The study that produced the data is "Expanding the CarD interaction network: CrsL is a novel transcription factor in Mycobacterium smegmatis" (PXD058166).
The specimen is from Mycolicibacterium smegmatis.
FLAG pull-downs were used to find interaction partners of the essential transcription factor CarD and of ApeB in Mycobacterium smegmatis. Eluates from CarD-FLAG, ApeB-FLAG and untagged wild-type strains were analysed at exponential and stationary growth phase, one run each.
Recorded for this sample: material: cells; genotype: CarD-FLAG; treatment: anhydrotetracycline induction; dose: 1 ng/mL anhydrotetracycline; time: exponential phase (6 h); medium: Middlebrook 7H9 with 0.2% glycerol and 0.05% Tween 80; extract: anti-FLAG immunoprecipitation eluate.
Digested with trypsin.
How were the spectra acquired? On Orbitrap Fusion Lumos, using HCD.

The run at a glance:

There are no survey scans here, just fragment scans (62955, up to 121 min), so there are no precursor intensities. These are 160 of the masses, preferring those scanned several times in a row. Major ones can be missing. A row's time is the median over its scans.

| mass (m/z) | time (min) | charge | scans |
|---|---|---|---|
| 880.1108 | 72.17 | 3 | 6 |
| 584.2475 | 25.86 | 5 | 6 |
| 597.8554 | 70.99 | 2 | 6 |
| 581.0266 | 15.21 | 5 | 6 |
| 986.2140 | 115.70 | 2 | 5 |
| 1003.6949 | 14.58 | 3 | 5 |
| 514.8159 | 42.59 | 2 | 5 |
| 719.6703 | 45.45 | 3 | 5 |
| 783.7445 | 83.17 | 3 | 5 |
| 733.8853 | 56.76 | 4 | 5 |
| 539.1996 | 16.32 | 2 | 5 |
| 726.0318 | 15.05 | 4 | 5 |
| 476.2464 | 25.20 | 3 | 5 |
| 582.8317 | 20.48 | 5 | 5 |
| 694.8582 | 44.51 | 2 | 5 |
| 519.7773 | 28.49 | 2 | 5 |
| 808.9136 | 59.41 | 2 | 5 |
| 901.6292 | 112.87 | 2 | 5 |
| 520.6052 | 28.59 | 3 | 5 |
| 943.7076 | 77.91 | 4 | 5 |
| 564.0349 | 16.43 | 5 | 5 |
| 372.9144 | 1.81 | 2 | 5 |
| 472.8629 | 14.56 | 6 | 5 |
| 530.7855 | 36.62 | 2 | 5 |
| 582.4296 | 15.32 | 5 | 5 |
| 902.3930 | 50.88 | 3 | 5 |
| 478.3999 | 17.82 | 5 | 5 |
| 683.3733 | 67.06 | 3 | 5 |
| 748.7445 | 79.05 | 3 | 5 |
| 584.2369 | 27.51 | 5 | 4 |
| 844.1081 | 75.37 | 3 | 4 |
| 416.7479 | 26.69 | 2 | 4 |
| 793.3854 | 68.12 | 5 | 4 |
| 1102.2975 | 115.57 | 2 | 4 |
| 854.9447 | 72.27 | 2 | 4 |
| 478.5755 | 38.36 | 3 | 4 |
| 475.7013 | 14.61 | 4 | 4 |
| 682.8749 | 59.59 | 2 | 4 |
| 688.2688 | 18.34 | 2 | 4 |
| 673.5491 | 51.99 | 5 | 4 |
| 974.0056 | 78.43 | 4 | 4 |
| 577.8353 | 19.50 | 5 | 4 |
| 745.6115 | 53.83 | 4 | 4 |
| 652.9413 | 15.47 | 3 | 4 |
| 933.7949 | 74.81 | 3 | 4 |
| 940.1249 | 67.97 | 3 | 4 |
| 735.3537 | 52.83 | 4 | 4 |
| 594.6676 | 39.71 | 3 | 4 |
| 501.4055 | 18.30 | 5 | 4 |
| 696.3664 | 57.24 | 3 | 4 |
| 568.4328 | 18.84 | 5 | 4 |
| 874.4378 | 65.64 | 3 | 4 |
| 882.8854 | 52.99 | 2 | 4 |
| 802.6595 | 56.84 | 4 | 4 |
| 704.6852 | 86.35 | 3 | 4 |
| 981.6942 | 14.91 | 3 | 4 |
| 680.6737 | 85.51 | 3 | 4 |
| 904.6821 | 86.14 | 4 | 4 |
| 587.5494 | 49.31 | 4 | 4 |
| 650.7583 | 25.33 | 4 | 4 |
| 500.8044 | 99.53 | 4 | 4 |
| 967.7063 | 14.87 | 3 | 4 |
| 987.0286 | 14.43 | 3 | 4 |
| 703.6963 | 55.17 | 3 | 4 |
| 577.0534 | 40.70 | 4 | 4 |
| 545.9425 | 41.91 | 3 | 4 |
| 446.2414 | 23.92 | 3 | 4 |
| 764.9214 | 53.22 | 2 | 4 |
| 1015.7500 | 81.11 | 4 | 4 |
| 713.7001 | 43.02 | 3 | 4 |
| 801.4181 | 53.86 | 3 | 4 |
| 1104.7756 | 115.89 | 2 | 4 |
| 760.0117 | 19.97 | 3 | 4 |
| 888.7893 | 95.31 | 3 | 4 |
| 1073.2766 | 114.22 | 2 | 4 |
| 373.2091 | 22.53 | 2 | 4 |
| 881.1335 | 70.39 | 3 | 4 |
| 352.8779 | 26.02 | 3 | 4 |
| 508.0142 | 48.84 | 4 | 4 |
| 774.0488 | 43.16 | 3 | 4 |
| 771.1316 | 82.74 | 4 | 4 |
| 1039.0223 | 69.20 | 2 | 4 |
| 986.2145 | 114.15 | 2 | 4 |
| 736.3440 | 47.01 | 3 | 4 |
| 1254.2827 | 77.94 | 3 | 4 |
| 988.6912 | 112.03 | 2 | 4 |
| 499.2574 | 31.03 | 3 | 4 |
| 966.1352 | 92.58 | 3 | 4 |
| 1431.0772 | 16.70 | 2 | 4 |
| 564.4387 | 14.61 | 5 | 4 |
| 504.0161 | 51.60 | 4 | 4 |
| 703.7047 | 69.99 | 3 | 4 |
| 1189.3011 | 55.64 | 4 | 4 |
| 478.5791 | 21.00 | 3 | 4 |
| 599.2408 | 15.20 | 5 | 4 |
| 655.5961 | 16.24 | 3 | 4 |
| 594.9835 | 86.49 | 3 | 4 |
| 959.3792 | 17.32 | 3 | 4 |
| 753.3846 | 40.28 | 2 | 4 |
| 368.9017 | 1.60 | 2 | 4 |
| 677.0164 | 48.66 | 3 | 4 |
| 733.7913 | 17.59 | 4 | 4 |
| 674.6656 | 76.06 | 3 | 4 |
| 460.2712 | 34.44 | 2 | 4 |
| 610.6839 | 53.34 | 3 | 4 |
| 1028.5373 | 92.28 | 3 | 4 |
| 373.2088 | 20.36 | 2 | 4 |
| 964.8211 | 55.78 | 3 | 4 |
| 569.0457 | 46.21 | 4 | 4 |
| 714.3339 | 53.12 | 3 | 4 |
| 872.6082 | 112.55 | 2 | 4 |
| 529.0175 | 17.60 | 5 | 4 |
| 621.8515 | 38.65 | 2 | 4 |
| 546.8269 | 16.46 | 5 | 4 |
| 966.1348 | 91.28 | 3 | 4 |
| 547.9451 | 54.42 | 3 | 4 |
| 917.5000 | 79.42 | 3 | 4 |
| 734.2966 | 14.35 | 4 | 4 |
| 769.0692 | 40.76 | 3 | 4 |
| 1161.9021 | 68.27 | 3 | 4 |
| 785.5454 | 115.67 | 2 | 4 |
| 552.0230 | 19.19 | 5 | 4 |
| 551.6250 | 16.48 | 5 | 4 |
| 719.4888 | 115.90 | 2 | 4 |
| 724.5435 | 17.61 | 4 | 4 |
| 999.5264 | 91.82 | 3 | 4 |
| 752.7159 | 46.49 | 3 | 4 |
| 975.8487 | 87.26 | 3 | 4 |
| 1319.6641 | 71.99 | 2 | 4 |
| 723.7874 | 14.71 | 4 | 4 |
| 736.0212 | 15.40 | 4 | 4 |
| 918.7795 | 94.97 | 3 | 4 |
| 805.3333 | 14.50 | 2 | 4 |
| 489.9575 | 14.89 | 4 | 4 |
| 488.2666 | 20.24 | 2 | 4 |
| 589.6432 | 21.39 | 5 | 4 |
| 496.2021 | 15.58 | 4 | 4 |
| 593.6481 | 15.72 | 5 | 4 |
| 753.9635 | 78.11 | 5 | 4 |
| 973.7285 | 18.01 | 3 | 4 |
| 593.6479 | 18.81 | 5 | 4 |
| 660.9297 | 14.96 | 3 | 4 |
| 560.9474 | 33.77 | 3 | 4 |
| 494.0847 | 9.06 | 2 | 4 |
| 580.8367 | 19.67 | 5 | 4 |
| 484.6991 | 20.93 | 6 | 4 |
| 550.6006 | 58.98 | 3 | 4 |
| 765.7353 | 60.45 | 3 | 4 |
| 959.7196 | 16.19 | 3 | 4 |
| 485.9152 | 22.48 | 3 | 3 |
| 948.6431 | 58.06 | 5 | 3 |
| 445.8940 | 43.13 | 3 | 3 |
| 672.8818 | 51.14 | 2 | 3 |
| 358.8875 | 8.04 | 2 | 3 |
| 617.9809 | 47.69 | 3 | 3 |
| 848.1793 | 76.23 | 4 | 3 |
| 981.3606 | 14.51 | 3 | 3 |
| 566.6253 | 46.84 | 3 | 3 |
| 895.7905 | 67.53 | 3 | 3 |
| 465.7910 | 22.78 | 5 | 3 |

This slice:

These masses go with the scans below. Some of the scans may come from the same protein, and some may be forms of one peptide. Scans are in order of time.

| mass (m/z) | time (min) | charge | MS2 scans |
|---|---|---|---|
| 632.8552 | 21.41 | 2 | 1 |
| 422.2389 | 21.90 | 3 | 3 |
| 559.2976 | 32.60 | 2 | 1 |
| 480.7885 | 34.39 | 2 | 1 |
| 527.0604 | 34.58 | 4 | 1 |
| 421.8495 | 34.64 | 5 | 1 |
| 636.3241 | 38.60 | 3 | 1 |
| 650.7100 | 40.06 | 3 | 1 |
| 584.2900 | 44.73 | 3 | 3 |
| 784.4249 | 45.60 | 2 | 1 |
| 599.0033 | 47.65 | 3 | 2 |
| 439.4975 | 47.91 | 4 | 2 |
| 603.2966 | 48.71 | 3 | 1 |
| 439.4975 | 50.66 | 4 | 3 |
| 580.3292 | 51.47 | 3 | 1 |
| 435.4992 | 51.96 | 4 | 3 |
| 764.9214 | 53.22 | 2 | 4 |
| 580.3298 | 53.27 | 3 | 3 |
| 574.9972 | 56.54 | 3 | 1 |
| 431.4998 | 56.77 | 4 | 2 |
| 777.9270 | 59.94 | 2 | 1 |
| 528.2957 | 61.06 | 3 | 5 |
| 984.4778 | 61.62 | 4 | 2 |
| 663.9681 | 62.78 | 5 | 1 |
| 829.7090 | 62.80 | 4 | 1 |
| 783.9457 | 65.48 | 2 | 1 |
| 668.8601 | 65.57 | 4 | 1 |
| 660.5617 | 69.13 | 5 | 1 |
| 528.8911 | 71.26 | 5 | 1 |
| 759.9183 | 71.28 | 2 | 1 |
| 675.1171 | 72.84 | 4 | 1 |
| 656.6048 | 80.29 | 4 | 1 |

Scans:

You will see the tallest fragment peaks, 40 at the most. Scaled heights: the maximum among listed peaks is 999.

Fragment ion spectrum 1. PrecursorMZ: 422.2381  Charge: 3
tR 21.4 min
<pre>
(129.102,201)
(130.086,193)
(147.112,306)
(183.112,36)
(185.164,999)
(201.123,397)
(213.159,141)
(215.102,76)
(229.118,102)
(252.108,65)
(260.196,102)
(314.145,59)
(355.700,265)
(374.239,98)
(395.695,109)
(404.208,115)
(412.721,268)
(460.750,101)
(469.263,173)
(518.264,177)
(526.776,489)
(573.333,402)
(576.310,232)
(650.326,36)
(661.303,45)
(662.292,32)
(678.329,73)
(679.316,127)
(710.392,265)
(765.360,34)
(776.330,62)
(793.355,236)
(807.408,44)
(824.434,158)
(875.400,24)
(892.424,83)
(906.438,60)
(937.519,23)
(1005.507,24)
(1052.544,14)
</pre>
Fragment ions: 147.11 -> y1, 260.20 -> y2, 374.24 -> y3, 573.33 -> y5, 710.39 -> y6, 355.70 -> y6++, 824.43 -> y7, 412.72 -> y7++, 937.52 -> y8, 469.26 -> y8++, 1052.54 -> y9, 526.78 -> y9++, 576.31 -> y10++, 213.16 -> b2, 1005.51 -> b9, 129.10 -> y1-H2O, 130.09 -> y1-NH3, 807.41 -> y7-NH3, 404.21 -> y7-NH3++, 460.75 -> y8-NH3++, 518.26 -> y9-NH3++, 185.16 -> a2, 201.12 -> int. DL-CO, 215.10 -> int. VD, 229.12 -> int. DL, 252.11 -> int. NH, 314.15 -> int. AQN
Best candidate: LVDLNHAQNIK
How sure: 99%
Source protein: DNA-directed RNA polymerase subunit beta' (rpoC, A0QS66)

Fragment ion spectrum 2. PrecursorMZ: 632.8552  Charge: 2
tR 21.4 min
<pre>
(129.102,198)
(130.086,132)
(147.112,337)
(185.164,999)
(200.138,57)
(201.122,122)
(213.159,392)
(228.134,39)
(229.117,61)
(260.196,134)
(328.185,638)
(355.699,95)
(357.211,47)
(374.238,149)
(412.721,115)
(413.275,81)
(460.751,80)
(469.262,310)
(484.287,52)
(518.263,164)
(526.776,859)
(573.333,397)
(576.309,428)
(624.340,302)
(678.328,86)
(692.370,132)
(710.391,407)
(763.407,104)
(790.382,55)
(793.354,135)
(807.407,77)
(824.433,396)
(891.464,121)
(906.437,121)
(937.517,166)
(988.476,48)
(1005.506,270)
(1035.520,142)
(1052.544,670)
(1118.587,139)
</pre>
The same neutral mass as scan 1, in a different charge state and at about the same time. The peaks in common include that scan's y6++, y7, y7++, y8, y8++, y9, y9++ and y10++.
Fragment ions: 147.11 -> y1, 260.20 -> y2, 374.24 -> y3, 573.33 -> y5, 710.39 -> y6, 355.70 -> y6++, 824.43 -> y7, 412.72 -> y7++, 937.52 -> y8, 469.26 -> y8++, 1052.54 -> y9, 526.78 -> y9++, 576.31 -> y10++, 213.16 -> b2, 328.19 -> b3, 692.37 -> b6, 763.41 -> b7, 891.46 -> b8, 1005.51 -> b9, 1118.59 -> b10, 129.10 -> y1-H2O, 130.09 -> y1-NH3, 357.21 -> y3-NH3, 484.29 -> y4-H2O, 807.41 -> y7-NH3, 460.75 -> y8-NH3++, 1035.52 -> y9-NH3, 518.26 -> y9-NH3++, 988.48 -> b9-NH3, 185.16 -> a2, 624.34 -> p-NH3++, 200.14 -> int. LN-CO, 201.12 -> int. DL-CO, 228.13 -> int. LN, 229.12 -> int. DL
Best candidate: LVDLNHAQNIK
How sure: 99%
Source protein: DNA-directed RNA polymerase subunit beta' (rpoC, A0QS66)

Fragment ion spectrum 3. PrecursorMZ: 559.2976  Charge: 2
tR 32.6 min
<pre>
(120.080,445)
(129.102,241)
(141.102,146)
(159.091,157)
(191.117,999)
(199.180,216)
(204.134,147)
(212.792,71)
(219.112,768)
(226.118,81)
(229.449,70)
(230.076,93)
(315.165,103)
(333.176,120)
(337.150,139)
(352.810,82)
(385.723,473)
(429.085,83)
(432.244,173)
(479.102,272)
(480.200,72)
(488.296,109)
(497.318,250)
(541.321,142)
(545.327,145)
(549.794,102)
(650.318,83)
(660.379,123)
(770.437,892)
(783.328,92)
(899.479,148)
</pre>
Fragment ions: 204.13 -> y2, 333.18 -> y3, 432.24 -> y4, 545.33 -> y5, 770.44 -> y7, 385.72 -> y7++, 899.48 -> y8, 219.11 -> b2, 129.10 -> y1-H2O, 315.17 -> y3-H2O, 191.12 -> a2, 226.12 -> int. PQ, 120.08 -> imm F
Best candidate: AFEPQLVEGK
How sure: 99%
Source protein: DNA-directed RNA polymerase subunit beta' (rpoC, A0QS66)

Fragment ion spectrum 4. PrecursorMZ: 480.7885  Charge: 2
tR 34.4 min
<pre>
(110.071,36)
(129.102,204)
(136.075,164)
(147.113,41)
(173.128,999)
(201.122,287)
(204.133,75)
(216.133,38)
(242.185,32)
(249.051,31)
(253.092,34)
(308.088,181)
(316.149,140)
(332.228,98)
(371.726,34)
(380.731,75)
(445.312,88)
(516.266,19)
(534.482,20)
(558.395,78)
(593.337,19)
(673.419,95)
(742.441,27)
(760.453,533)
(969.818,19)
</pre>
Fragment ions: 147.11 -> y1, 204.13 -> y2, 332.23 -> y3, 445.31 -> y4, 558.40 -> y5, 673.42 -> y6, 760.45 -> y7, 380.73 -> y7++, 201.12 -> b2, 516.27 -> b5, 129.10 -> y1-H2O, 742.44 -> y7-H2O, 371.73 -> y7-H2O++, 173.13 -> a2, 242.19 -> int. LK, 316.15 -> int. LSD
Best candidate: SLSDLLKGK
How sure: 99%
Source protein: DNA-directed RNA polymerase subunit beta' (rpoC, A0QS66)

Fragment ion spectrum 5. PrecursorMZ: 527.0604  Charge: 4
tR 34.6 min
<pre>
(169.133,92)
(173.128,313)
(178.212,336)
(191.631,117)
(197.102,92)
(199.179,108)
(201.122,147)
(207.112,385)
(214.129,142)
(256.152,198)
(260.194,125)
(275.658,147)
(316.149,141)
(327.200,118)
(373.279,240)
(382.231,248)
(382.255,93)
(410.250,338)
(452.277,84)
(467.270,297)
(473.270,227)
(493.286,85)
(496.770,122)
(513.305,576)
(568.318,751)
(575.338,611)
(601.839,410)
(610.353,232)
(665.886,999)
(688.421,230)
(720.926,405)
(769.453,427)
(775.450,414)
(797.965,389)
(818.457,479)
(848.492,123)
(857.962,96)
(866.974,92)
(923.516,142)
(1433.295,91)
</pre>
Fragment ions: 260.19 -> y2, 373.28 -> y3, 575.34 -> y5, 688.42 -> y6, 775.45 -> y7, 452.28 -> y8++, 720.93 -> y13++, 769.45 -> y14++, 513.31 -> y14+++, 797.97 -> y15++, 848.49 -> y16++, 214.13 -> b2, 410.25 -> b4, 256.15 -> b5++, 568.32 -> b6, 496.77 -> b10++, 601.84 -> b12++, 665.89 -> b13++, 473.27 -> b14+++, 866.97 -> b17++, 923.52 -> b18++, 197.10 -> b2-NH3, 493.29 -> b5-H2O, 275.66 -> b6-H2O++, 857.96 -> b17-H2O++, 382.26 -> a4, 173.13 -> int. VT-CO, 201.12 -> int. VT, 316.15 -> int. LSD
Best candidate: GRPVTGPGNRPLKSLSDLLK
How sure: 99%
Source protein: DNA-directed RNA polymerase subunit beta' (rpoC, A0QS66)

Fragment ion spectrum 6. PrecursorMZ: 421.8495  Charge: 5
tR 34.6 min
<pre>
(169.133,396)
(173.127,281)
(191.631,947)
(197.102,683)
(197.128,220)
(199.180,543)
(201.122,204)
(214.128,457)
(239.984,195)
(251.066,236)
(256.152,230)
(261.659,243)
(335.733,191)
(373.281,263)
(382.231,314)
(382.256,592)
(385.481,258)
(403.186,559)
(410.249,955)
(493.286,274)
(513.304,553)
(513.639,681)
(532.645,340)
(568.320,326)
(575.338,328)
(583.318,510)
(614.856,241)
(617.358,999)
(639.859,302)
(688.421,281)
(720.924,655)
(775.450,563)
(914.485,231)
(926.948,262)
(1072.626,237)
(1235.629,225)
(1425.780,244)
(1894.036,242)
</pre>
Same neutral mass as scan 5, in a different charge state and at about the same time. The peaks in common include scan 5's b5++, b6, y3, y5, y6, y7, y13++ and y14+++.
Fragment ions: 373.28 -> y3, 575.34 -> y5, 688.42 -> y6, 775.45 -> y7, 720.92 -> y13++, 513.30 -> y14+++, 214.13 -> b2, 410.25 -> b4, 256.15 -> b5++, 568.32 -> b6, 197.10 -> b2-NH3, 493.29 -> b5-H2O, 382.26 -> a4, 513.64 -> y14+++ M+1
Best candidate: GRPVTGPGNRPLKSLSDLLK
How sure: 90%
Source protein: DNA-directed RNA polymerase subunit beta' (rpoC, A0QS66)

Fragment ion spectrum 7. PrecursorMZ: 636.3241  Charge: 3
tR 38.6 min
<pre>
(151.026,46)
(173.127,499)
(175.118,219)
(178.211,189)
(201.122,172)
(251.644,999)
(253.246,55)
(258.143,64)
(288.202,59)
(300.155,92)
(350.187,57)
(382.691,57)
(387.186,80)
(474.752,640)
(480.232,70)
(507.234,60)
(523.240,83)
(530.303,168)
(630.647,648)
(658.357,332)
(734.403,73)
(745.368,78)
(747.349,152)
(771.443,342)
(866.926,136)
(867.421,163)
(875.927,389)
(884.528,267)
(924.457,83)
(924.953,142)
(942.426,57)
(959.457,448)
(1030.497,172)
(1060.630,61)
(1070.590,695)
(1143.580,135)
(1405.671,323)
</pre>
Fragment ions: 175.12 -> y1, 251.64 -> y4++, 382.69 -> y6++, 474.75 -> y8++, 875.93 -> y15++, 201.12 -> b3++, 745.37 -> b6, 959.46 -> b8, 480.23 -> b8++, 1030.50 -> b9, 1143.58 -> b10, 1405.67 -> b12, 866.93 -> b15++, 300.16 -> y5-H2O++, 747.35 -> y6-NH3, 867.42 -> y15-NH3++, 942.43 -> b8-NH3, 507.23 -> b9-NH3++, 630.65 -> p-NH3+++
Best candidate: RMLQESVDALFDNGRR
How sure: 99%
Source protein: DNA-directed RNA polymerase subunit beta' (rpoC, A0QS66)
Likely also present: TVGELIQNQIR, 2+, precursor 635.86. Ions: 258.14 -> b3, 288.20 -> y2, 387.19 -> b4, 530.30 -> y4, 658.36 -> y5, 771.44 -> y6, 884.53 -> y7, 1070.59 -> y9

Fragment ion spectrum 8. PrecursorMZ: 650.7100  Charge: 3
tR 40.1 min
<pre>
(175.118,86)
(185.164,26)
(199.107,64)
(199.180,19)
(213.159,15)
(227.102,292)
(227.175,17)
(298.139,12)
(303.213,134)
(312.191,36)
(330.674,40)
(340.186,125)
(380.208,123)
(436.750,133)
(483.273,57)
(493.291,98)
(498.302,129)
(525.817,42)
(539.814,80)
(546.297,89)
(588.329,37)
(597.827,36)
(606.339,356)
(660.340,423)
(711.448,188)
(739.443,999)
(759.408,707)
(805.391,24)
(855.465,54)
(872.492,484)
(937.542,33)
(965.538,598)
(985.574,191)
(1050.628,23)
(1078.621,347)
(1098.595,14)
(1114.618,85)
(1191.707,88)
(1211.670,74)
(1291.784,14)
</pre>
Fragment ions: 175.12 -> y1, 303.21 -> y2, 546.30 -> y4, 660.34 -> y5, 330.67 -> y5++, 759.41 -> y6, 380.21 -> y6++, 872.49 -> y7, 436.75 -> y7++, 985.57 -> y8, 493.29 -> y8++, 1114.62 -> y9, 1211.67 -> y10, 606.34 -> y10++, 498.30 -> b4, 739.44 -> b7, 965.54 -> b9, 483.27 -> b9++, 1078.62 -> b10, 539.81 -> b10++, 1191.71 -> b11, 855.47 -> y7-NH3, 597.83 -> y10-NH3++, 711.45 -> a7, 937.54 -> a9, 1050.63 -> a10, 185.16 -> int. IV-CO, 199.11 -> int. PE-CO, 199.18 -> int. LI-CO, 213.16 -> int. IV, 227.10 -> int. PE, 227.18 -> int. LI, 298.14 -> int. APE, 340.19 -> int. PEI
Best candidate: RLIDLGAPEIIVNNEKR
How sure: 99%
Source protein: DNA-directed RNA polymerase subunit beta' (rpoC, A0QS66)

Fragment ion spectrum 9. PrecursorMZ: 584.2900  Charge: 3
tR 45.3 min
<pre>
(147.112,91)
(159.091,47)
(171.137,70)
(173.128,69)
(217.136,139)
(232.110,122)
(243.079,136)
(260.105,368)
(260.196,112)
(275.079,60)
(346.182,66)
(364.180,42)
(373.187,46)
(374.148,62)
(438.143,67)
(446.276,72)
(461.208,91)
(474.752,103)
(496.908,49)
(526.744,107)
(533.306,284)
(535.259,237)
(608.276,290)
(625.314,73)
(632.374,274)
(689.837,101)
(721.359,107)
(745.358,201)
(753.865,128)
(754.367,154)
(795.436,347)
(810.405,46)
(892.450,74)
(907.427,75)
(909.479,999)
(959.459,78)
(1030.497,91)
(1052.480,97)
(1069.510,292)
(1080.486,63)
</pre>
Compared with scan 7, this peptide measures about 156.10 Da lighter. Recurring here: that scan's b6, b8 and b9.
Fragment ions: 346.18 -> y3, 461.21 -> y4, 608.28 -> y5, 721.36 -> y6, 907.43 -> y8, 745.36 -> b6, 373.19 -> b6++, 959.46 -> b8, 1030.50 -> b9, 364.18 -> b6-H2O++
Best candidate: RMLQESVDALFDNGR
How sure: 99%
Source protein: DNA-directed RNA polymerase subunit beta' (rpoC, A0QS66)
Likely also present: VC[Carbamidomethyl]NYVSWIK, 2+, precursor 584.79. Ions: 147.11 -> y1, 260.11 -> b2, 260.20 -> y2, 374.15 -> b3, 446.28 -> y3, 533.31 -> y4, 632.37 -> y5, 795.44 -> y6, 909.48 -> y7, 1069.51 -> y8

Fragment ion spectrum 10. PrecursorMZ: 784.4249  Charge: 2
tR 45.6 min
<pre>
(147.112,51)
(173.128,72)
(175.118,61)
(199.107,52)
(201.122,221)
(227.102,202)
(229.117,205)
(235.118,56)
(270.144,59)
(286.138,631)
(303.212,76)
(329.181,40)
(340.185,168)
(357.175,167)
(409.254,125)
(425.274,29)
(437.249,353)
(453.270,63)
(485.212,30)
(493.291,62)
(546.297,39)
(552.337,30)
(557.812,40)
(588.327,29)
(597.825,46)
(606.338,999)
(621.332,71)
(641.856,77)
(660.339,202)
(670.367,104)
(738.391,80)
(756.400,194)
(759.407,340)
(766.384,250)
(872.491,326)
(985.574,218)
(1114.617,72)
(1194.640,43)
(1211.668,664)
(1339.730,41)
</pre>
Compared with scan 8, this peptide measures about 382.27 Da lighter. Shared peaks include scan 8's y5, y6, y7, y8, y8++, y9, y10 and y10++. Moved by the same mass: that scan's b7 to 357.18 (b4 here).
Fragment ions: 175.12 -> y1, 303.21 -> y2, 546.30 -> y4, 660.34 -> y5, 759.41 -> y6, 872.49 -> y7, 985.57 -> y8, 493.29 -> y8++, 1114.62 -> y9, 557.81 -> y9++, 1211.67 -> y10, 606.34 -> y10++, 641.86 -> y11++, 1339.73 -> y12, 670.37 -> y12++, 229.12 -> b2, 286.14 -> b3, 357.18 -> b4, 1194.64 -> y10-NH3, 597.83 -> y10-NH3++, 201.12 -> a2, 329.18 -> a4, 199.11 -> int. PE-CO, 227.10 -> int. PE, 340.19 -> int. PEI, 453.27 -> int. PEII, 552.34 -> int. PEIIV
Best candidate: DLGAPEIIVNNEKR
How sure: 99%
Source protein: DNA-directed RNA polymerase subunit beta' (rpoC, A0QS66)

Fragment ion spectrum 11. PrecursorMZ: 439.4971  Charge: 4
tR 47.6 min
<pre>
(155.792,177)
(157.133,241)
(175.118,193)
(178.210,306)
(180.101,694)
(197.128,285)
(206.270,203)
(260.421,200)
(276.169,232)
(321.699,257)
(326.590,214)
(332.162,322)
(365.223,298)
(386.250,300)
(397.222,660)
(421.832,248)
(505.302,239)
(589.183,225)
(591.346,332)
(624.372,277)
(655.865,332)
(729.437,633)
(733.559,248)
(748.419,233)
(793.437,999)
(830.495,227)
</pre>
Fragment ions: 175.12 -> y1, 793.44 -> y6, 397.22 -> y6++, 591.35 -> y9++, 655.87 -> y10++, 332.16 -> b3, 386.25 -> y3-CH4SO, 729.44 -> y6-CH4SO, 365.22 -> y6-CH4SO++, 197.13 -> b2-CH4SO
Best candidate: LM[Oxidation]ALELFKPFVM[Oxidation]KR
How sure: 90%
Source protein: DNA-directed RNA polymerase subunit beta' (rpoC, A0QS66)

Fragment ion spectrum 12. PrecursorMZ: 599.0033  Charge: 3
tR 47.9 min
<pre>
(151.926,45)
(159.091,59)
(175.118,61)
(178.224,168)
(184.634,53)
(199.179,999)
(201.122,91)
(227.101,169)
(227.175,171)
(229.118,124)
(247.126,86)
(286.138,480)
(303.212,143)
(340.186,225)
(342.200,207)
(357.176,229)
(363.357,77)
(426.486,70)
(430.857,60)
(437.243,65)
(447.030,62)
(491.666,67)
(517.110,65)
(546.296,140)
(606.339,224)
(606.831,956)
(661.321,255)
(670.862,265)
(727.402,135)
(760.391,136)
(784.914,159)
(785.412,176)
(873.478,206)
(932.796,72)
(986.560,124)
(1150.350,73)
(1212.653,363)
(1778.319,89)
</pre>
Compared with scan 8, the neutral mass is about 155.12 Da lighter. The peaks in common include scan 8's y1, y2 and y4.
Fragment ions: 175.12 -> y1, 303.21 -> y2, 546.30 -> y4, 661.32 -> y5, 760.39 -> y6, 873.48 -> y7, 437.24 -> y7++, 986.56 -> y8, 1212.65 -> y10, 606.83 -> y10++, 670.86 -> y12++, 727.40 -> y13++, 784.91 -> y14++, 227.18 -> b2, 342.20 -> b3, 199.18 -> a2, 201.12 -> int. ID-CO, 227.10 -> int. PE, 229.12 -> int. ID, 286.14 -> int. DLG, 340.19 -> int. PEI, 357.18 -> int. DLGA, 785.41 -> y14++ M+1
Best candidate: LIDLGAPEIIVN[Deamidated]NEKR
How sure: 98%
Source protein: DNA-directed RNA polymerase subunit beta' (rpoC, A0QS66)

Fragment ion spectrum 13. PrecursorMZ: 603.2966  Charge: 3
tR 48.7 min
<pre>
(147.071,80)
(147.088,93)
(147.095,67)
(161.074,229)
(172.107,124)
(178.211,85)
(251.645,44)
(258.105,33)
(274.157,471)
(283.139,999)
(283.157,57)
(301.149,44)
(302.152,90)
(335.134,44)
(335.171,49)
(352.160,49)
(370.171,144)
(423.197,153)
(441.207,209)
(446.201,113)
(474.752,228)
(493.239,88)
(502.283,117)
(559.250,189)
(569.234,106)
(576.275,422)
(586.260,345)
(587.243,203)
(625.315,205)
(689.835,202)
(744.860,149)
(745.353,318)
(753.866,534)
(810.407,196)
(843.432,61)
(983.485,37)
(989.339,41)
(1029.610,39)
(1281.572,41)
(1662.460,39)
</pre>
Fragment ions: 502.28 -> y4, 251.65 -> y4++, 474.75 -> y8++, 625.32 -> y11++, 689.84 -> y12++, 753.87 -> y13++, 810.41 -> y14++, 302.15 -> b2, 559.25 -> b4, 745.35 -> b6, 744.86 -> y13-H2O++, 161.07 -> a1, 274.16 -> a2, 258.11 -> int. QE
Best candidate: [Carbamidomethyl]-MLQESVDALFDNGRR
How sure: 80%
Close rivals: M[Carbamidomethyl]LQESVDALFDNGRR (10%)
Positional isomers that this scan does not fully resolve.
Source protein: DNA-directed RNA polymerase subunit beta' (rpoC, A0QS66)

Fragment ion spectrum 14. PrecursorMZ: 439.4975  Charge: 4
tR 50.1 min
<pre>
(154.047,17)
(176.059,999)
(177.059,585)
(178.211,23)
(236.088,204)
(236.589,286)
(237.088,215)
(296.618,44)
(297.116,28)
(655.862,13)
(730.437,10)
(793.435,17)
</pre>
Fragment ions: 793.44 -> y6, 655.86 -> y10++
Best candidate: LM[Oxidation]ALELFKPFVM[Oxidation]KR
How sure: 60%
Source protein: DNA-directed RNA polymerase subunit beta' (rpoC, A0QS66), if the peptide is right

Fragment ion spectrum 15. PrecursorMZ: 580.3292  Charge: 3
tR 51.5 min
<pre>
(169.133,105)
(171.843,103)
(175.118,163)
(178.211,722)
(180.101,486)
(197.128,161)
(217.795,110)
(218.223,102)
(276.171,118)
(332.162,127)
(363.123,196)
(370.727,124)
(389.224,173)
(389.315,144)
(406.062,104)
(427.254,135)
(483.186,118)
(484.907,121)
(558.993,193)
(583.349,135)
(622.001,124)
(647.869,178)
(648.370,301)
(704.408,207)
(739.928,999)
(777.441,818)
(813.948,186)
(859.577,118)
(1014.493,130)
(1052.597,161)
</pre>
Against scan 11, this peptide measures about 15.99 Da lighter. The peaks in common include scan 11's b3 and y1. Moved by the same mass, divided by the ion's charge: scan 11's y6 to 777.44, y6++ to 389.22, y9++ to 583.35, y10++ to 647.87.
Fragment ions: 175.12 -> y1, 777.44 -> y6, 389.22 -> y6++, 1052.60 -> y8, 583.35 -> y9++, 647.87 -> y10++, 704.41 -> y11++, 739.93 -> y12++, 332.16 -> b3, 197.13 -> b2-CH4SO, 558.99 -> p-CH4SO+++, 276.17 -> int. FK, 427.25 -> int. ALEL
Best candidate: LM[Oxidation]ALELFKPFVMKR
How sure: 99%
Source protein: DNA-directed RNA polymerase subunit beta' (rpoC, A0QS66)

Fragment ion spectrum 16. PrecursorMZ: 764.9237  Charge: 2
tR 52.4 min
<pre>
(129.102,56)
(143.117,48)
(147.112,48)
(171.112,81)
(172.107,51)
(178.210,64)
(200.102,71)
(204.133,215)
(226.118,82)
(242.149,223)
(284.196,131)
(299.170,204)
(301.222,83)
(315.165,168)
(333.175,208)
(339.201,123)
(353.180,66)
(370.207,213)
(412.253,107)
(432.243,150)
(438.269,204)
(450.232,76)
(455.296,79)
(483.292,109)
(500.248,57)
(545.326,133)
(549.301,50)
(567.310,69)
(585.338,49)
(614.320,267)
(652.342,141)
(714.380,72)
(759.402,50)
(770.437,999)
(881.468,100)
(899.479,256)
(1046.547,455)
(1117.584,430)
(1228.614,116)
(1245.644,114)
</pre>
Compared with scan 3, this peptide measures about 411.25 Da heavier. Recurring here: scan 3's y2, y3, y4, y5, y7 and y8.
Fragment ions: 147.11 -> y1, 204.13 -> y2, 333.18 -> y3, 432.24 -> y4, 545.33 -> y5, 770.44 -> y7, 899.48 -> y8, 1046.55 -> y9, 1117.58 -> y10, 1245.64 -> y11, 171.11 -> b2, 284.20 -> b3, 412.25 -> b4, 483.29 -> b5, 759.40 -> b7, 129.10 -> y1-H2O, 315.17 -> y3-H2O, 881.47 -> y8-H2O, 1228.61 -> y11-NH3, 614.32 -> y11-H2O++, 143.12 -> a2, 455.30 -> a5, 172.11 -> int. QA-CO, 200.10 -> int. QA, 226.12 -> int. PQ, 242.15 -> int. IQ, 299.17 -> int. GIQ, 339.20 -> int. PQL, 370.21 -> int. GIQA, 438.27 -> int. PQLV, 567.31 -> int. PQLVE
Best candidate: LGIQAFEPQLVEGK
How sure: 99%
Source protein: DNA-directed RNA polymerase subunit beta' (rpoC, A0QS66)

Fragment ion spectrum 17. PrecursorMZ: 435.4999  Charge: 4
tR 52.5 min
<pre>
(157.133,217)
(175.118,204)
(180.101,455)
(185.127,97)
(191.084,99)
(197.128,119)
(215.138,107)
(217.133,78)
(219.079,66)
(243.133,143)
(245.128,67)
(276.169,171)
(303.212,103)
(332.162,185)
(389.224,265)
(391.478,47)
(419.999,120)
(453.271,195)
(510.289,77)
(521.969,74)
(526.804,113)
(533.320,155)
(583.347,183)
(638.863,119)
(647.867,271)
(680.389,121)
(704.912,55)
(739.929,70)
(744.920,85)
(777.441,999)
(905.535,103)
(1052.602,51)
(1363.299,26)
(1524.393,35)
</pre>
Same neutral mass as scan 15, in a different charge state. The peaks in common include scan 15's b3, y1, y6, y6++, y8, y9++, y10++ and y12++.
Fragment ions: 175.12 -> y1, 303.21 -> y2, 533.32 -> y4, 680.39 -> y5, 777.44 -> y6, 389.22 -> y6++, 905.54 -> y7, 453.27 -> y7++, 1052.60 -> y8, 526.80 -> y8++, 583.35 -> y9++, 647.87 -> y10++, 739.93 -> y12++, 332.16 -> b3, 638.86 -> y10-H2O++, 197.13 -> b2-CH4SO, 510.29 -> b5-CH4SO, 157.13 -> int. AL-CO, 185.13 -> int. AL, 191.08 -> int. M[Oxidation]A-CO, 215.14 -> int. LE-CO, 217.13 -> int. PF-CO, 219.08 -> int. M[Oxidation]A, 243.13 -> int. LE, 245.13 -> int. PF, 276.17 -> int. FK
Best candidate: LM[Oxidation]ALELFKPFVMKR
How sure: 99%
Source protein: DNA-directed RNA polymerase subunit beta' (rpoC, A0QS66)

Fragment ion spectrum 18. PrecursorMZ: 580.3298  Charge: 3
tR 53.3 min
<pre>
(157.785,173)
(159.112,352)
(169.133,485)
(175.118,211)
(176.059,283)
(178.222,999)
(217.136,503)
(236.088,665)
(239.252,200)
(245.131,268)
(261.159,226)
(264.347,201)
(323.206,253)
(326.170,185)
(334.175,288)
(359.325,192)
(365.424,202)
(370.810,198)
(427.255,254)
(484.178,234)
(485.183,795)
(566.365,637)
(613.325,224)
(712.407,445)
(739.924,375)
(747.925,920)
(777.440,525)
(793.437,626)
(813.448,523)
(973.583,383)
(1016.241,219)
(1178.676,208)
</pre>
Fragment ions: 175.12 -> y1, 793.44 -> y6, 712.41 -> y11++, 747.93 -> y12++, 813.45 -> y13++, 245.13 -> b2, 217.14 -> a2, 427.26 -> int. ALEL
Best candidate: LMALELFKPFVM[Oxidation]KR
How sure: 90%
Source protein: DNA-directed RNA polymerase subunit beta' (rpoC, A0QS66)

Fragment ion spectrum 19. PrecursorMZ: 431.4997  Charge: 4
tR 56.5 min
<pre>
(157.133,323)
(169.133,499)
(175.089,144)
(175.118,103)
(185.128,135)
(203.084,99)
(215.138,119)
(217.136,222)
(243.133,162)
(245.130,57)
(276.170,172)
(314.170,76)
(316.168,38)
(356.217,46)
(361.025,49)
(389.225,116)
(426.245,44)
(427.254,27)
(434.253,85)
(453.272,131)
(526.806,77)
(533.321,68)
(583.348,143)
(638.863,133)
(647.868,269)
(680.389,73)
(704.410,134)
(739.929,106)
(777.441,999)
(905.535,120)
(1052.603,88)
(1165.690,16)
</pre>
Relative to scan 15, the neutral mass is about 16.00 Da lighter. Shared peaks include scan 15's y1, y6, y6++, y8, y9++, y10++, y11++ and y12++. Moved by the same mass: scan 15's b3 to 316.17.
Fragment ions: 175.12 -> y1, 434.25 -> y3, 533.32 -> y4, 680.39 -> y5, 777.44 -> y6, 389.23 -> y6++, 905.54 -> y7, 453.27 -> y7++, 1052.60 -> y8, 526.81 -> y8++, 1165.69 -> y9, 583.35 -> y9++, 647.87 -> y10++, 704.41 -> y11++, 739.93 -> y12++, 245.13 -> b2, 316.17 -> b3, 638.86 -> y10-H2O++, 217.14 -> a2, 157.13 -> int. AL-CO, 175.09 -> int. MA-CO, 185.13 -> int. AL, 203.08 -> int. MA, 215.14 -> int. LE-CO, 243.13 -> int. LE, 276.17 -> int. FK, 314.17 -> int. ALE, 356.22 -> int. LEL, 427.25 -> int. ALEL
Best candidate: LMALELFKPFVMKR
How sure: 99%
Source protein: DNA-directed RNA polymerase subunit beta' (rpoC, A0QS66)

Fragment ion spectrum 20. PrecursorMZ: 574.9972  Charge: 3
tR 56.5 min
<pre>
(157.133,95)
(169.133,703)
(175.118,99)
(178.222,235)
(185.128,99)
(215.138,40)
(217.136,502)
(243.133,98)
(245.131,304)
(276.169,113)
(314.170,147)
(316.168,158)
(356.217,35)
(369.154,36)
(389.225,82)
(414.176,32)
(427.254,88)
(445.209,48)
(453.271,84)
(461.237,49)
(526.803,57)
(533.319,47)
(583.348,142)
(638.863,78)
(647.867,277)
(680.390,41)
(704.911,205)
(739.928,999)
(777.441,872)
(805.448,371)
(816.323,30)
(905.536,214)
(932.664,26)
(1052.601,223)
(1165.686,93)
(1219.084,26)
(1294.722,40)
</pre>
Same neutral mass as scan 19, in a different charge state and at about the same time. Recurring here: scan 19's y7, y7++, y8, y8++, y9, y9++, y10++ and y12++.
Fragment ions: 175.12 -> y1, 533.32 -> y4, 680.39 -> y5, 777.44 -> y6, 389.23 -> y6++, 905.54 -> y7, 453.27 -> y7++, 1052.60 -> y8, 526.80 -> y8++, 1165.69 -> y9, 583.35 -> y9++, 1294.72 -> y10, 647.87 -> y10++, 739.93 -> y12++, 805.45 -> y13++, 245.13 -> b2, 316.17 -> b3, 638.86 -> y10-H2O++, 217.14 -> a2, 157.13 -> int. AL-CO, 185.13 -> int. AL, 215.14 -> int. LE-CO, 243.13 -> int. LE, 276.17 -> int. FK, 314.17 -> int. ALE, 356.22 -> int. LEL, 427.25 -> int. ALEL, 445.21 -> int. MALE
Best candidate: LMALELFKPFVMKR
How sure: 99%
Source protein: DNA-directed RNA polymerase subunit beta' (rpoC, A0QS66)

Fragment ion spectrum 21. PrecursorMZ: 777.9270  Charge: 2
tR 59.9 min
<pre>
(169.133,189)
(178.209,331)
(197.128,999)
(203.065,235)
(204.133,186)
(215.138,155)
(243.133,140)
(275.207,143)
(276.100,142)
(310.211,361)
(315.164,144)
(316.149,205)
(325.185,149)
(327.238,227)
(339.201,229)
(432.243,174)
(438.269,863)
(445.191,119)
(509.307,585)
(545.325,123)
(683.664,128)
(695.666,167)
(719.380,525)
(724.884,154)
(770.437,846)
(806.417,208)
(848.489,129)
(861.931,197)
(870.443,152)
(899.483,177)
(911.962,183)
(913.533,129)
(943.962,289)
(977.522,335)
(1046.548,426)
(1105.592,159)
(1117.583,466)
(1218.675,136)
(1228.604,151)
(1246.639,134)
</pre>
Against scan 16, the neutral mass is about 26.01 Da heavier. The peaks in common include scan 16's y2, y4, y5, y7, y8, y9 and y10. Shifted by that mass: scan 16's b3 to 310.21, b4 to 438.27, b5 to 509.31.
Fragment ions: 204.13 -> y2, 432.24 -> y4, 545.33 -> y5, 770.44 -> y7, 899.48 -> y8, 1046.55 -> y9, 1117.58 -> y10, 197.13 -> b2, 310.21 -> b3, 438.27 -> b4, 509.31 -> b5, 315.16 -> y3-H2O, 316.15 -> y3-NH3, 1105.59 -> b10-H2O, 169.13 -> a2, 339.20 -> int. PQL
Best candidate: [Delta:H(2)C(2)]-LGIQAFEPQLVEGK
How sure: 90%
Source protein: DNA-directed RNA polymerase subunit beta' (rpoC, A0QS66)

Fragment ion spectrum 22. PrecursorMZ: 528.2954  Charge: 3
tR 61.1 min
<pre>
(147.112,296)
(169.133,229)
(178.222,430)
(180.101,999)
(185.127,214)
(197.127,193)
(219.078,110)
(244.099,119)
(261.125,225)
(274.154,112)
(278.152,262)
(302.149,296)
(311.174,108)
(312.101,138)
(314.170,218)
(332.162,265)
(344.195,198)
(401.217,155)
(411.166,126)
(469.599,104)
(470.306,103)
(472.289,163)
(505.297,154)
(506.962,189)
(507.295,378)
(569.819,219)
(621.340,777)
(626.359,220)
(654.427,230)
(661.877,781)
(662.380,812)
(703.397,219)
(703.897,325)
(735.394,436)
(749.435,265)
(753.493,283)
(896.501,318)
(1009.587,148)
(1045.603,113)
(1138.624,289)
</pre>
Against scan 15, the neutral mass is about 156.10 Da lighter. Shared peaks include that scan's b3. Moved by the same mass, divided by the ion's charge: that scan's y6 to 621.34 (y5 here), y6++ to 311.17 (y5++ here), y8 to 896.50 (y7 here), y9++ to 505.30 (y8++ here), y10++ to 569.82 (y9++ here).
Fragment ions: 147.11 -> y1, 278.15 -> y2, 621.34 -> y5, 311.17 -> y5++, 749.44 -> y6, 896.50 -> y7, 1009.59 -> y8, 505.30 -> y8++, 1138.62 -> y9, 569.82 -> y9++, 626.36 -> y10++, 661.88 -> y11++, 735.39 -> y12++, 261.13 -> b2, 332.16 -> b3, 703.40 -> y12-CH4SO++, 197.13 -> b2-CH4SO, 506.96 -> p-CH4SO+++, 185.13 -> int. AL, 219.08 -> int. M[Oxidation]A, 314.17 -> int. ALE, 344.20 -> int. PFV, 472.29 -> int. KPFV, 662.38 -> y11++ M+1, 703.90 -> y12-CH4SO++ M+1
Best candidate: LM[Oxidation]ALELFKPFVMK
How sure: 99%
Source protein: DNA-directed RNA polymerase subunit beta' (rpoC, A0QS66)

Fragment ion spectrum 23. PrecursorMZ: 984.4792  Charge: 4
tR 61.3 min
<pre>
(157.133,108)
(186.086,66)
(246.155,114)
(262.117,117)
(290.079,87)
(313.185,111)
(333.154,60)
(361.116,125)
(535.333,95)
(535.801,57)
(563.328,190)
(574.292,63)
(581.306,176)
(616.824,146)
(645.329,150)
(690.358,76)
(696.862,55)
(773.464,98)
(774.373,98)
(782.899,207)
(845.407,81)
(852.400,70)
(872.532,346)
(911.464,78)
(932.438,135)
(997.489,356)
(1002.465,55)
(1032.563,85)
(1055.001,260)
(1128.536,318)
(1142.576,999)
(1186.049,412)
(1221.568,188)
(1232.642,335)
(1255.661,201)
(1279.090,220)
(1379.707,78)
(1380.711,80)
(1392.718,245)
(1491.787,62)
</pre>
Fragment ions: 246.16 -> y2, 574.29 -> y5, 645.33 -> y6, 774.37 -> y7, 845.41 -> y8, 932.44 -> y9, 1142.58 -> y11, 1255.66 -> y12, 1392.72 -> y13, 696.86 -> y13++, 1491.79 -> y14, 911.46 -> y17++, 997.49 -> y19++, 1055.00 -> y20++, 1128.54 -> y21++, 1186.05 -> y22++, 1221.57 -> y23++, 313.19 -> b3, 563.33 -> b5, 773.46 -> b7, 872.53 -> b8, 1032.56 -> b9, 581.31 -> b10++, 1232.64 -> b11, 616.82 -> b11++, 1379.71 -> b12, 690.36 -> b12++, 782.90 -> b14++, 157.13 -> a2, 535.33 -> a5, 186.09 -> int. NA, 262.12 -> int. FN, 290.08 -> int. C[Carbamidomethyl]E, 333.15 -> int. AFN, 361.12 -> int. C[Carbamidomethyl]EA, 1380.71 -> b12 M+1
Best candidate: AIQLHPLVC[Carbamidomethyl]EAFNADFDGDQMAVHLPLSAEAQAEAR
How sure: 99%
Source protein: DNA-directed RNA polymerase subunit beta' (rpoC, A0QS66)

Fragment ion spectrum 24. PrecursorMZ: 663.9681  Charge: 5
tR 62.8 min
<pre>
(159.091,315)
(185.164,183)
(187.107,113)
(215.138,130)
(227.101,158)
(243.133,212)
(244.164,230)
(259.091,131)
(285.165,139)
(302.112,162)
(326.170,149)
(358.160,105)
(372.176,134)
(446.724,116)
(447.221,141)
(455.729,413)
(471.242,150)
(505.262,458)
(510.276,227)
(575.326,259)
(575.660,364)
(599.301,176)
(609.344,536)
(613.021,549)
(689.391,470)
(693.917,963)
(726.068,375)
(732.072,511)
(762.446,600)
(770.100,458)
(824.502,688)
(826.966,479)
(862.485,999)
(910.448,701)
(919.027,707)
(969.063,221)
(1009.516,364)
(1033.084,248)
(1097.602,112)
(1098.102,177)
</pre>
Fragment ions: 693.92 -> y12++, 762.45 -> y13++, 826.97 -> y14++, 862.49 -> y15++, 575.33 -> y15+++, 919.03 -> y16++, 613.02 -> y16+++, 1033.08 -> y18++, 1097.60 -> y19++, 732.07 -> y19+++, 285.17 -> b2, 510.28 -> b4, 609.34 -> b5, 910.45 -> b7, 455.73 -> b7++, 1009.52 -> b8, 505.26 -> b8++, 446.72 -> b7-H2O++, 215.14 -> int. TL, 243.13 -> int. LE, 259.09 -> int. EE, 302.11 -> int. WD, 358.16 -> int. EEV, 372.18 -> int. LEE, 471.24 -> int. VLEE, 159.09 -> imm W, 575.66 -> y15+++ M+1, 1098.10 -> y19++ M+1
Best candidate: QRPQVWDVLEEVIAEHPVLLNRAPTLHR
How sure: 90%
Source protein: DNA-directed RNA polymerase subunit beta' (rpoC, A0QS66)

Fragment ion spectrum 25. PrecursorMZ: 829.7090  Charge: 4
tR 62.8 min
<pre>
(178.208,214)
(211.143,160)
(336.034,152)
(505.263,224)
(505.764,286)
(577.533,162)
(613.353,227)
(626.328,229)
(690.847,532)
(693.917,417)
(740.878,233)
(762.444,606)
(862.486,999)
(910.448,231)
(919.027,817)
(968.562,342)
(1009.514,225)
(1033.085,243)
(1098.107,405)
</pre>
The same neutral mass as scan 24, at another charge and at about the same time. Shared peaks include that scan's b7, b8, b8++, y12++, y13++, y15++, y16++ and y18++.
Fragment ions: 693.92 -> y12++, 762.44 -> y13++, 862.49 -> y15++, 919.03 -> y16++, 968.56 -> y17++, 1033.09 -> y18++, 910.45 -> b7, 1009.51 -> b8, 505.26 -> b8++, 626.33 -> b10++, 690.85 -> b11++, 505.76 -> b8++ M+1
Best candidate: QRPQVWDVLEEVIAEHPVLLNRAPTLHR
How sure: 90%
Source protein: DNA-directed RNA polymerase subunit beta' (rpoC, A0QS66)

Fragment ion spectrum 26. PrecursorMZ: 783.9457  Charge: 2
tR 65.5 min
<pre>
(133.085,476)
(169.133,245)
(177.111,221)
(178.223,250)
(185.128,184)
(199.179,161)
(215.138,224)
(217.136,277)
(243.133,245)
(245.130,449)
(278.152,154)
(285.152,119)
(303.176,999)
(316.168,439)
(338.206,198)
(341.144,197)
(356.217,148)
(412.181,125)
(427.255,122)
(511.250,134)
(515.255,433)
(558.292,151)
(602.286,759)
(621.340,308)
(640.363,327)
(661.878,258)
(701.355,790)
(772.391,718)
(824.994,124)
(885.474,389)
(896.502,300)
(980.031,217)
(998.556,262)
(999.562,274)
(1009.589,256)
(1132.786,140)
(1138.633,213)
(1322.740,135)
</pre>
Compared with scan 22, this peptide measures about 15.99 Da lighter. Shared peaks include that scan's y2, y5, y7, y8, y9 and y11++. Moved by the same mass: that scan's b2 to 245.13, b3 to 316.17.
Fragment ions: 278.15 -> y2, 621.34 -> y5, 896.50 -> y7, 1009.59 -> y8, 1138.63 -> y9, 1322.74 -> y11, 661.88 -> y11++, 245.13 -> b2, 316.17 -> b3, 558.29 -> b5, 217.14 -> a2
Best candidate: LMALELFKPFVMK
How sure: 99%
Source protein: DNA-directed RNA polymerase subunit beta' (rpoC, A0QS66)
Likely also present: EILANVPTPENAVLLAVSPDQR, 3+, precursor 782.76. Ions: 243.13 -> b2, 303.18 -> y2, 356.22 -> b3, 427.26 -> b4, 515.26 -> y4, 602.29 -> y5, 640.36 -> b6, 701.36 -> y6, 772.39 -> y7, 885.47 -> y8, 998.56 -> y9

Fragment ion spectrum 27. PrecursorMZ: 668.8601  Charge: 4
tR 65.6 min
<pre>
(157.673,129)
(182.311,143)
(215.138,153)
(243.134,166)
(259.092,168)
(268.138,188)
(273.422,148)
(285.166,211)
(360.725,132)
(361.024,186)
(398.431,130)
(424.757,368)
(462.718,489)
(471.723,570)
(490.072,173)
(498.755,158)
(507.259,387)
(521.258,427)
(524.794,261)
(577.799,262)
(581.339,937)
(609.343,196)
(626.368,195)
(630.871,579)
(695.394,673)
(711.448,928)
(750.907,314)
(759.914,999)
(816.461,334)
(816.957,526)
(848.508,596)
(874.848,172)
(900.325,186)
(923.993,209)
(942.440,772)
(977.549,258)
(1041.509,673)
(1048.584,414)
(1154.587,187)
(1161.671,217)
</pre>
Fragment ions: 711.45 -> y6, 848.51 -> y7, 424.76 -> y7++, 977.55 -> y8, 1048.58 -> y9, 524.79 -> y9++, 1161.67 -> y10, 581.34 -> y10++, 630.87 -> y11++, 695.39 -> y12++, 759.91 -> y13++, 816.46 -> y14++, 285.17 -> b2, 609.34 -> b5, 942.44 -> b7, 471.72 -> b7++, 1041.51 -> b8, 521.26 -> b8++, 1154.59 -> b9, 577.80 -> b9++, 750.91 -> y13-H2O++, 268.14 -> b2-NH3, 462.72 -> b7-H2O++, 215.14 -> int. LE-CO, 243.13 -> int. LE, 259.09 -> int. EE, 816.96 -> y14++ M+1
Best candidate: QRPQVW[Dioxidation]DVLEEVIAEHPVLLNR
How sure: 85%
Source protein: DNA-directed RNA polymerase subunit beta' (rpoC, A0QS66)

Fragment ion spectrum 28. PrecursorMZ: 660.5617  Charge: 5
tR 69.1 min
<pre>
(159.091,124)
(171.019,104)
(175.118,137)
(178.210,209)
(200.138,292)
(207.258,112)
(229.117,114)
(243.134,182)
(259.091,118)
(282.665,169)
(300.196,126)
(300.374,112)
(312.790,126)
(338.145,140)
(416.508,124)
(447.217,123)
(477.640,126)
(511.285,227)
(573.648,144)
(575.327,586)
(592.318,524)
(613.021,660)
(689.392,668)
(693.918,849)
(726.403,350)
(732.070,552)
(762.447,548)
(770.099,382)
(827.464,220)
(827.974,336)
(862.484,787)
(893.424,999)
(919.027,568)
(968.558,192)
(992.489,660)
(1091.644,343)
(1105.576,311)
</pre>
Against scan 24, this peptide measures about 17.03 Da lighter. Recurring here: scan 24's y12++, y13++, y15++, y15+++, y16++, y16+++ and y19+++. Moved by the same mass, divided by the ion's charge: scan 24's b5 to 592.32, b7 to 893.42, b7++ to 447.22, b8 to 992.49.
Fragment ions: 175.12 -> y1, 693.92 -> y12++, 762.45 -> y13++, 862.48 -> y15++, 575.33 -> y15+++, 919.03 -> y16++, 613.02 -> y16+++, 968.56 -> y17++, 732.07 -> y19+++, 592.32 -> b5, 893.42 -> b7, 447.22 -> b7++, 992.49 -> b8, 1105.58 -> b9, 229.12 -> int. EV, 243.13 -> int. LE, 259.09 -> int. EE, 338.15 -> int. AEH, 159.09 -> imm W
Best candidate: [Gln->pyro-Glu]-QRPQVWDVLEEVIAEHPVLLNRAPTLHR
How sure: 90%
Source protein: DNA-directed RNA polymerase subunit beta' (rpoC, A0QS66)

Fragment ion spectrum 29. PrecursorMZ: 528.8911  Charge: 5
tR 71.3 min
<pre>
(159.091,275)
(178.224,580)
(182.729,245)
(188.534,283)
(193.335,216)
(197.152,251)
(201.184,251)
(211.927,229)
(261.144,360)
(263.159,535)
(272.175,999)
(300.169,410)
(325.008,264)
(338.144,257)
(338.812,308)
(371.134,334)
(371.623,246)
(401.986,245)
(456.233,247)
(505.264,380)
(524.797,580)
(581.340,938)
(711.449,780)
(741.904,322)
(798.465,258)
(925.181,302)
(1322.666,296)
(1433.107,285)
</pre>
Compared with scan 27, the neutral mass is about 31.99 Da lighter. The peaks in common include scan 27's y6, y9++ and y10++. Shifted by that mass, divided by the ion's charge: that scan's b8++ to 505.26.
Fragment ions: 711.45 -> y6, 524.80 -> y9++, 581.34 -> y10++, 505.26 -> b8++, 338.14 -> int. AEH, 159.09 -> imm W
Best candidate: QRPQVWDVLEEVIAEHPVLLNR
How sure: 60%
Source protein: DNA-directed RNA polymerase subunit beta' (rpoC, A0QS66), if the peptide is right

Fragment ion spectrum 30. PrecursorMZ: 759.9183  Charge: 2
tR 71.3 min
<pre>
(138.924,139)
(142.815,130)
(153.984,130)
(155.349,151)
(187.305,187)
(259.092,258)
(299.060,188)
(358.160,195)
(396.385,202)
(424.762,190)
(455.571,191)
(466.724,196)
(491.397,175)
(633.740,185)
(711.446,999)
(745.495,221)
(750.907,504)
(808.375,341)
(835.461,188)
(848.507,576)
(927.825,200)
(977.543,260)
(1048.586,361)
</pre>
Relative to scan 27, this peptide measures about 1153.59 Da lighter. The peaks in common include that scan's y6, y7, y7++, y8 and y9.
Fragment ions: 711.45 -> y6, 848.51 -> y7, 424.76 -> y7++, 977.54 -> y8, 1048.59 -> y9, 259.09 -> b2, 358.16 -> b3, 808.38 -> b7, 750.91 -> p-H2O++
Best candidate: EEVIAEHPVLLNR
How sure: 99%
Source protein: DNA-directed RNA polymerase subunit beta' (rpoC, A0QS66)

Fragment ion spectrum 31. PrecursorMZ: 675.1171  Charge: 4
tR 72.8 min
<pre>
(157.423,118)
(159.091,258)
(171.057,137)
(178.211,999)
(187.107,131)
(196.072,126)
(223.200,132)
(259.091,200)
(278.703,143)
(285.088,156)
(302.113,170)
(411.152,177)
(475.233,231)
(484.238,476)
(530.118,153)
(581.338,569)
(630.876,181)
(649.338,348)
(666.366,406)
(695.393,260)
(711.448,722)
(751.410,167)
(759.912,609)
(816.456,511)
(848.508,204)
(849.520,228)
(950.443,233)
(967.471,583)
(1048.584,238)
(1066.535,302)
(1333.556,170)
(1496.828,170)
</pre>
Fragment ions: none
Best candidate: unidentified

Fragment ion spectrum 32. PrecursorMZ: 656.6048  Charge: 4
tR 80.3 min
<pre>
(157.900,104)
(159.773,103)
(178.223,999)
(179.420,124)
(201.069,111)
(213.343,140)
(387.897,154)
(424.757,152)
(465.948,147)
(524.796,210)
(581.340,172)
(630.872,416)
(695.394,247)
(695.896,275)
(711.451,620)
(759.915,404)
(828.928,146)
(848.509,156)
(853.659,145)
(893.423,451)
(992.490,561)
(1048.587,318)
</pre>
Relative to scan 28, the neutral mass is about 675.38 Da lighter. Shared peaks include that scan's b7 and b8. Shifted by that mass, divided by the ion's charge: scan 28's y13++ to 424.76 (y7++ here), y15++ to 524.80 (y9++ here), y16++ to 581.34 (y10++ here), y16+++ to 387.90 (y10+++ here), y17++ to 630.87 (y11++ here).
Fragment ions: 711.45 -> y6, 848.51 -> y7, 424.76 -> y7++, 1048.59 -> y9, 524.80 -> y9++, 581.34 -> y10++, 387.90 -> y10+++, 630.87 -> y11++, 695.39 -> y12++, 759.92 -> y13++, 893.42 -> b7, 992.49 -> b8, 695.90 -> y12++ M+1
Best candidate: [Gln->pyro-Glu]-QRPQVWDVLEEVIAEHPVLLNR
How sure: 90%
Source protein: DNA-directed RNA polymerase subunit beta' (rpoC, A0QS66)

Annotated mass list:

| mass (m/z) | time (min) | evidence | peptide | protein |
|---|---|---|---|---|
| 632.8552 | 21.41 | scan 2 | LVDLNHAQNIK | rpoC |
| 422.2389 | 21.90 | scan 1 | LVDLNHAQNIK | rpoC |
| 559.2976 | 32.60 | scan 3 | AFEPQLVEGK | rpoC |
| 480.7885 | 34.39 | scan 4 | SLSDLLKGK | rpoC |
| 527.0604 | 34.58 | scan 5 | GRPVTGPGNRPLKSLSDLLK | rpoC |
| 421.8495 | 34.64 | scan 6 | GRPVTGPGNRPLKSLSDLLK | rpoC |
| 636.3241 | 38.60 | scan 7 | RMLQESVDALFDNGRR | rpoC |
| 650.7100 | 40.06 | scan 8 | RLIDLGAPEIIVNNEKR | rpoC |
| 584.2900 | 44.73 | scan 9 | RMLQESVDALFDNGR | rpoC |
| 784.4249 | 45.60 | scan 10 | DLGAPEIIVNNEKR | rpoC |
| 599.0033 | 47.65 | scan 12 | LIDLGAPEIIVN[Deamidated]NEKR | rpoC |
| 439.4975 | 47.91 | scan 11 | LM[Oxidation]ALELFKPFVM[Oxidation]KR | rpoC |
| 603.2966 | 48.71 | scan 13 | [Carbamidomethyl]-MLQESVDALFDNGRR (site uncertain) | rpoC |
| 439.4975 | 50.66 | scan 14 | LM[Oxidation]ALELFKPFVM[Oxidation]KR (uncertain) | rpoC, if the peptide is right |
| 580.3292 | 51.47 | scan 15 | LM[Oxidation]ALELFKPFVMKR | rpoC |
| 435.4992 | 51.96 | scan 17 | LM[Oxidation]ALELFKPFVMKR | rpoC |
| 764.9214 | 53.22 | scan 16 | LGIQAFEPQLVEGK | rpoC |
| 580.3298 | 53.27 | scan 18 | LMALELFKPFVM[Oxidation]KR | rpoC |
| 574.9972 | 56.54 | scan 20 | LMALELFKPFVMKR | rpoC |
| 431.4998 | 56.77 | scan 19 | LMALELFKPFVMKR | rpoC |
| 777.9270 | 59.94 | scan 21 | [Delta:H(2)C(2)]-LGIQAFEPQLVEGK | rpoC |
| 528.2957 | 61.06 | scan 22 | LM[Oxidation]ALELFKPFVMK | rpoC |
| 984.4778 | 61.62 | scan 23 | AIQLHPLVC[Carbamidomethyl]EAFNADFDGDQMAVHLPLSAEAQAEAR | rpoC |
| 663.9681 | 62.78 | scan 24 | QRPQVWDVLEEVIAEHPVLLNRAPTLHR | rpoC |
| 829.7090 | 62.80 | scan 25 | QRPQVWDVLEEVIAEHPVLLNRAPTLHR | rpoC |
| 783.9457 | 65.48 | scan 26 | LMALELFKPFVMK | rpoC |
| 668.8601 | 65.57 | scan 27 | QRPQVW[Dioxidation]DVLEEVIAEHPVLLNR | rpoC |
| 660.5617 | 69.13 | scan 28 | [Gln->pyro-Glu]-QRPQVWDVLEEVIAEHPVLLNRAPTLHR | rpoC |
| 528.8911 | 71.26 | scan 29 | QRPQVWDVLEEVIAEHPVLLNR (uncertain) | rpoC, if the peptide is right |
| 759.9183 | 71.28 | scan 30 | EEVIAEHPVLLNR | rpoC |
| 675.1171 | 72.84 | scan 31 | unlabelled | - |
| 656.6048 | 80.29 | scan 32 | [Gln->pyro-Glu]-QRPQVWDVLEEVIAEHPVLLNR | rpoC |

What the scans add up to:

- Scans 1, 2, 3, 4, 5, 6, 7, 8, 9, 10, 11, 12, 13, 15, 16, 17, 18, 19, 20, 21, 22, 23, 24, 25, 26, 27, 28, 30 and 32: 17 peptides of DNA-directed RNA polymerase subunit beta' (rpoC, A0QS66). These scans cover residues 356-409, 446-470 and 479-556 of its 1317 residues. Scans 14 and 29 may belong here too.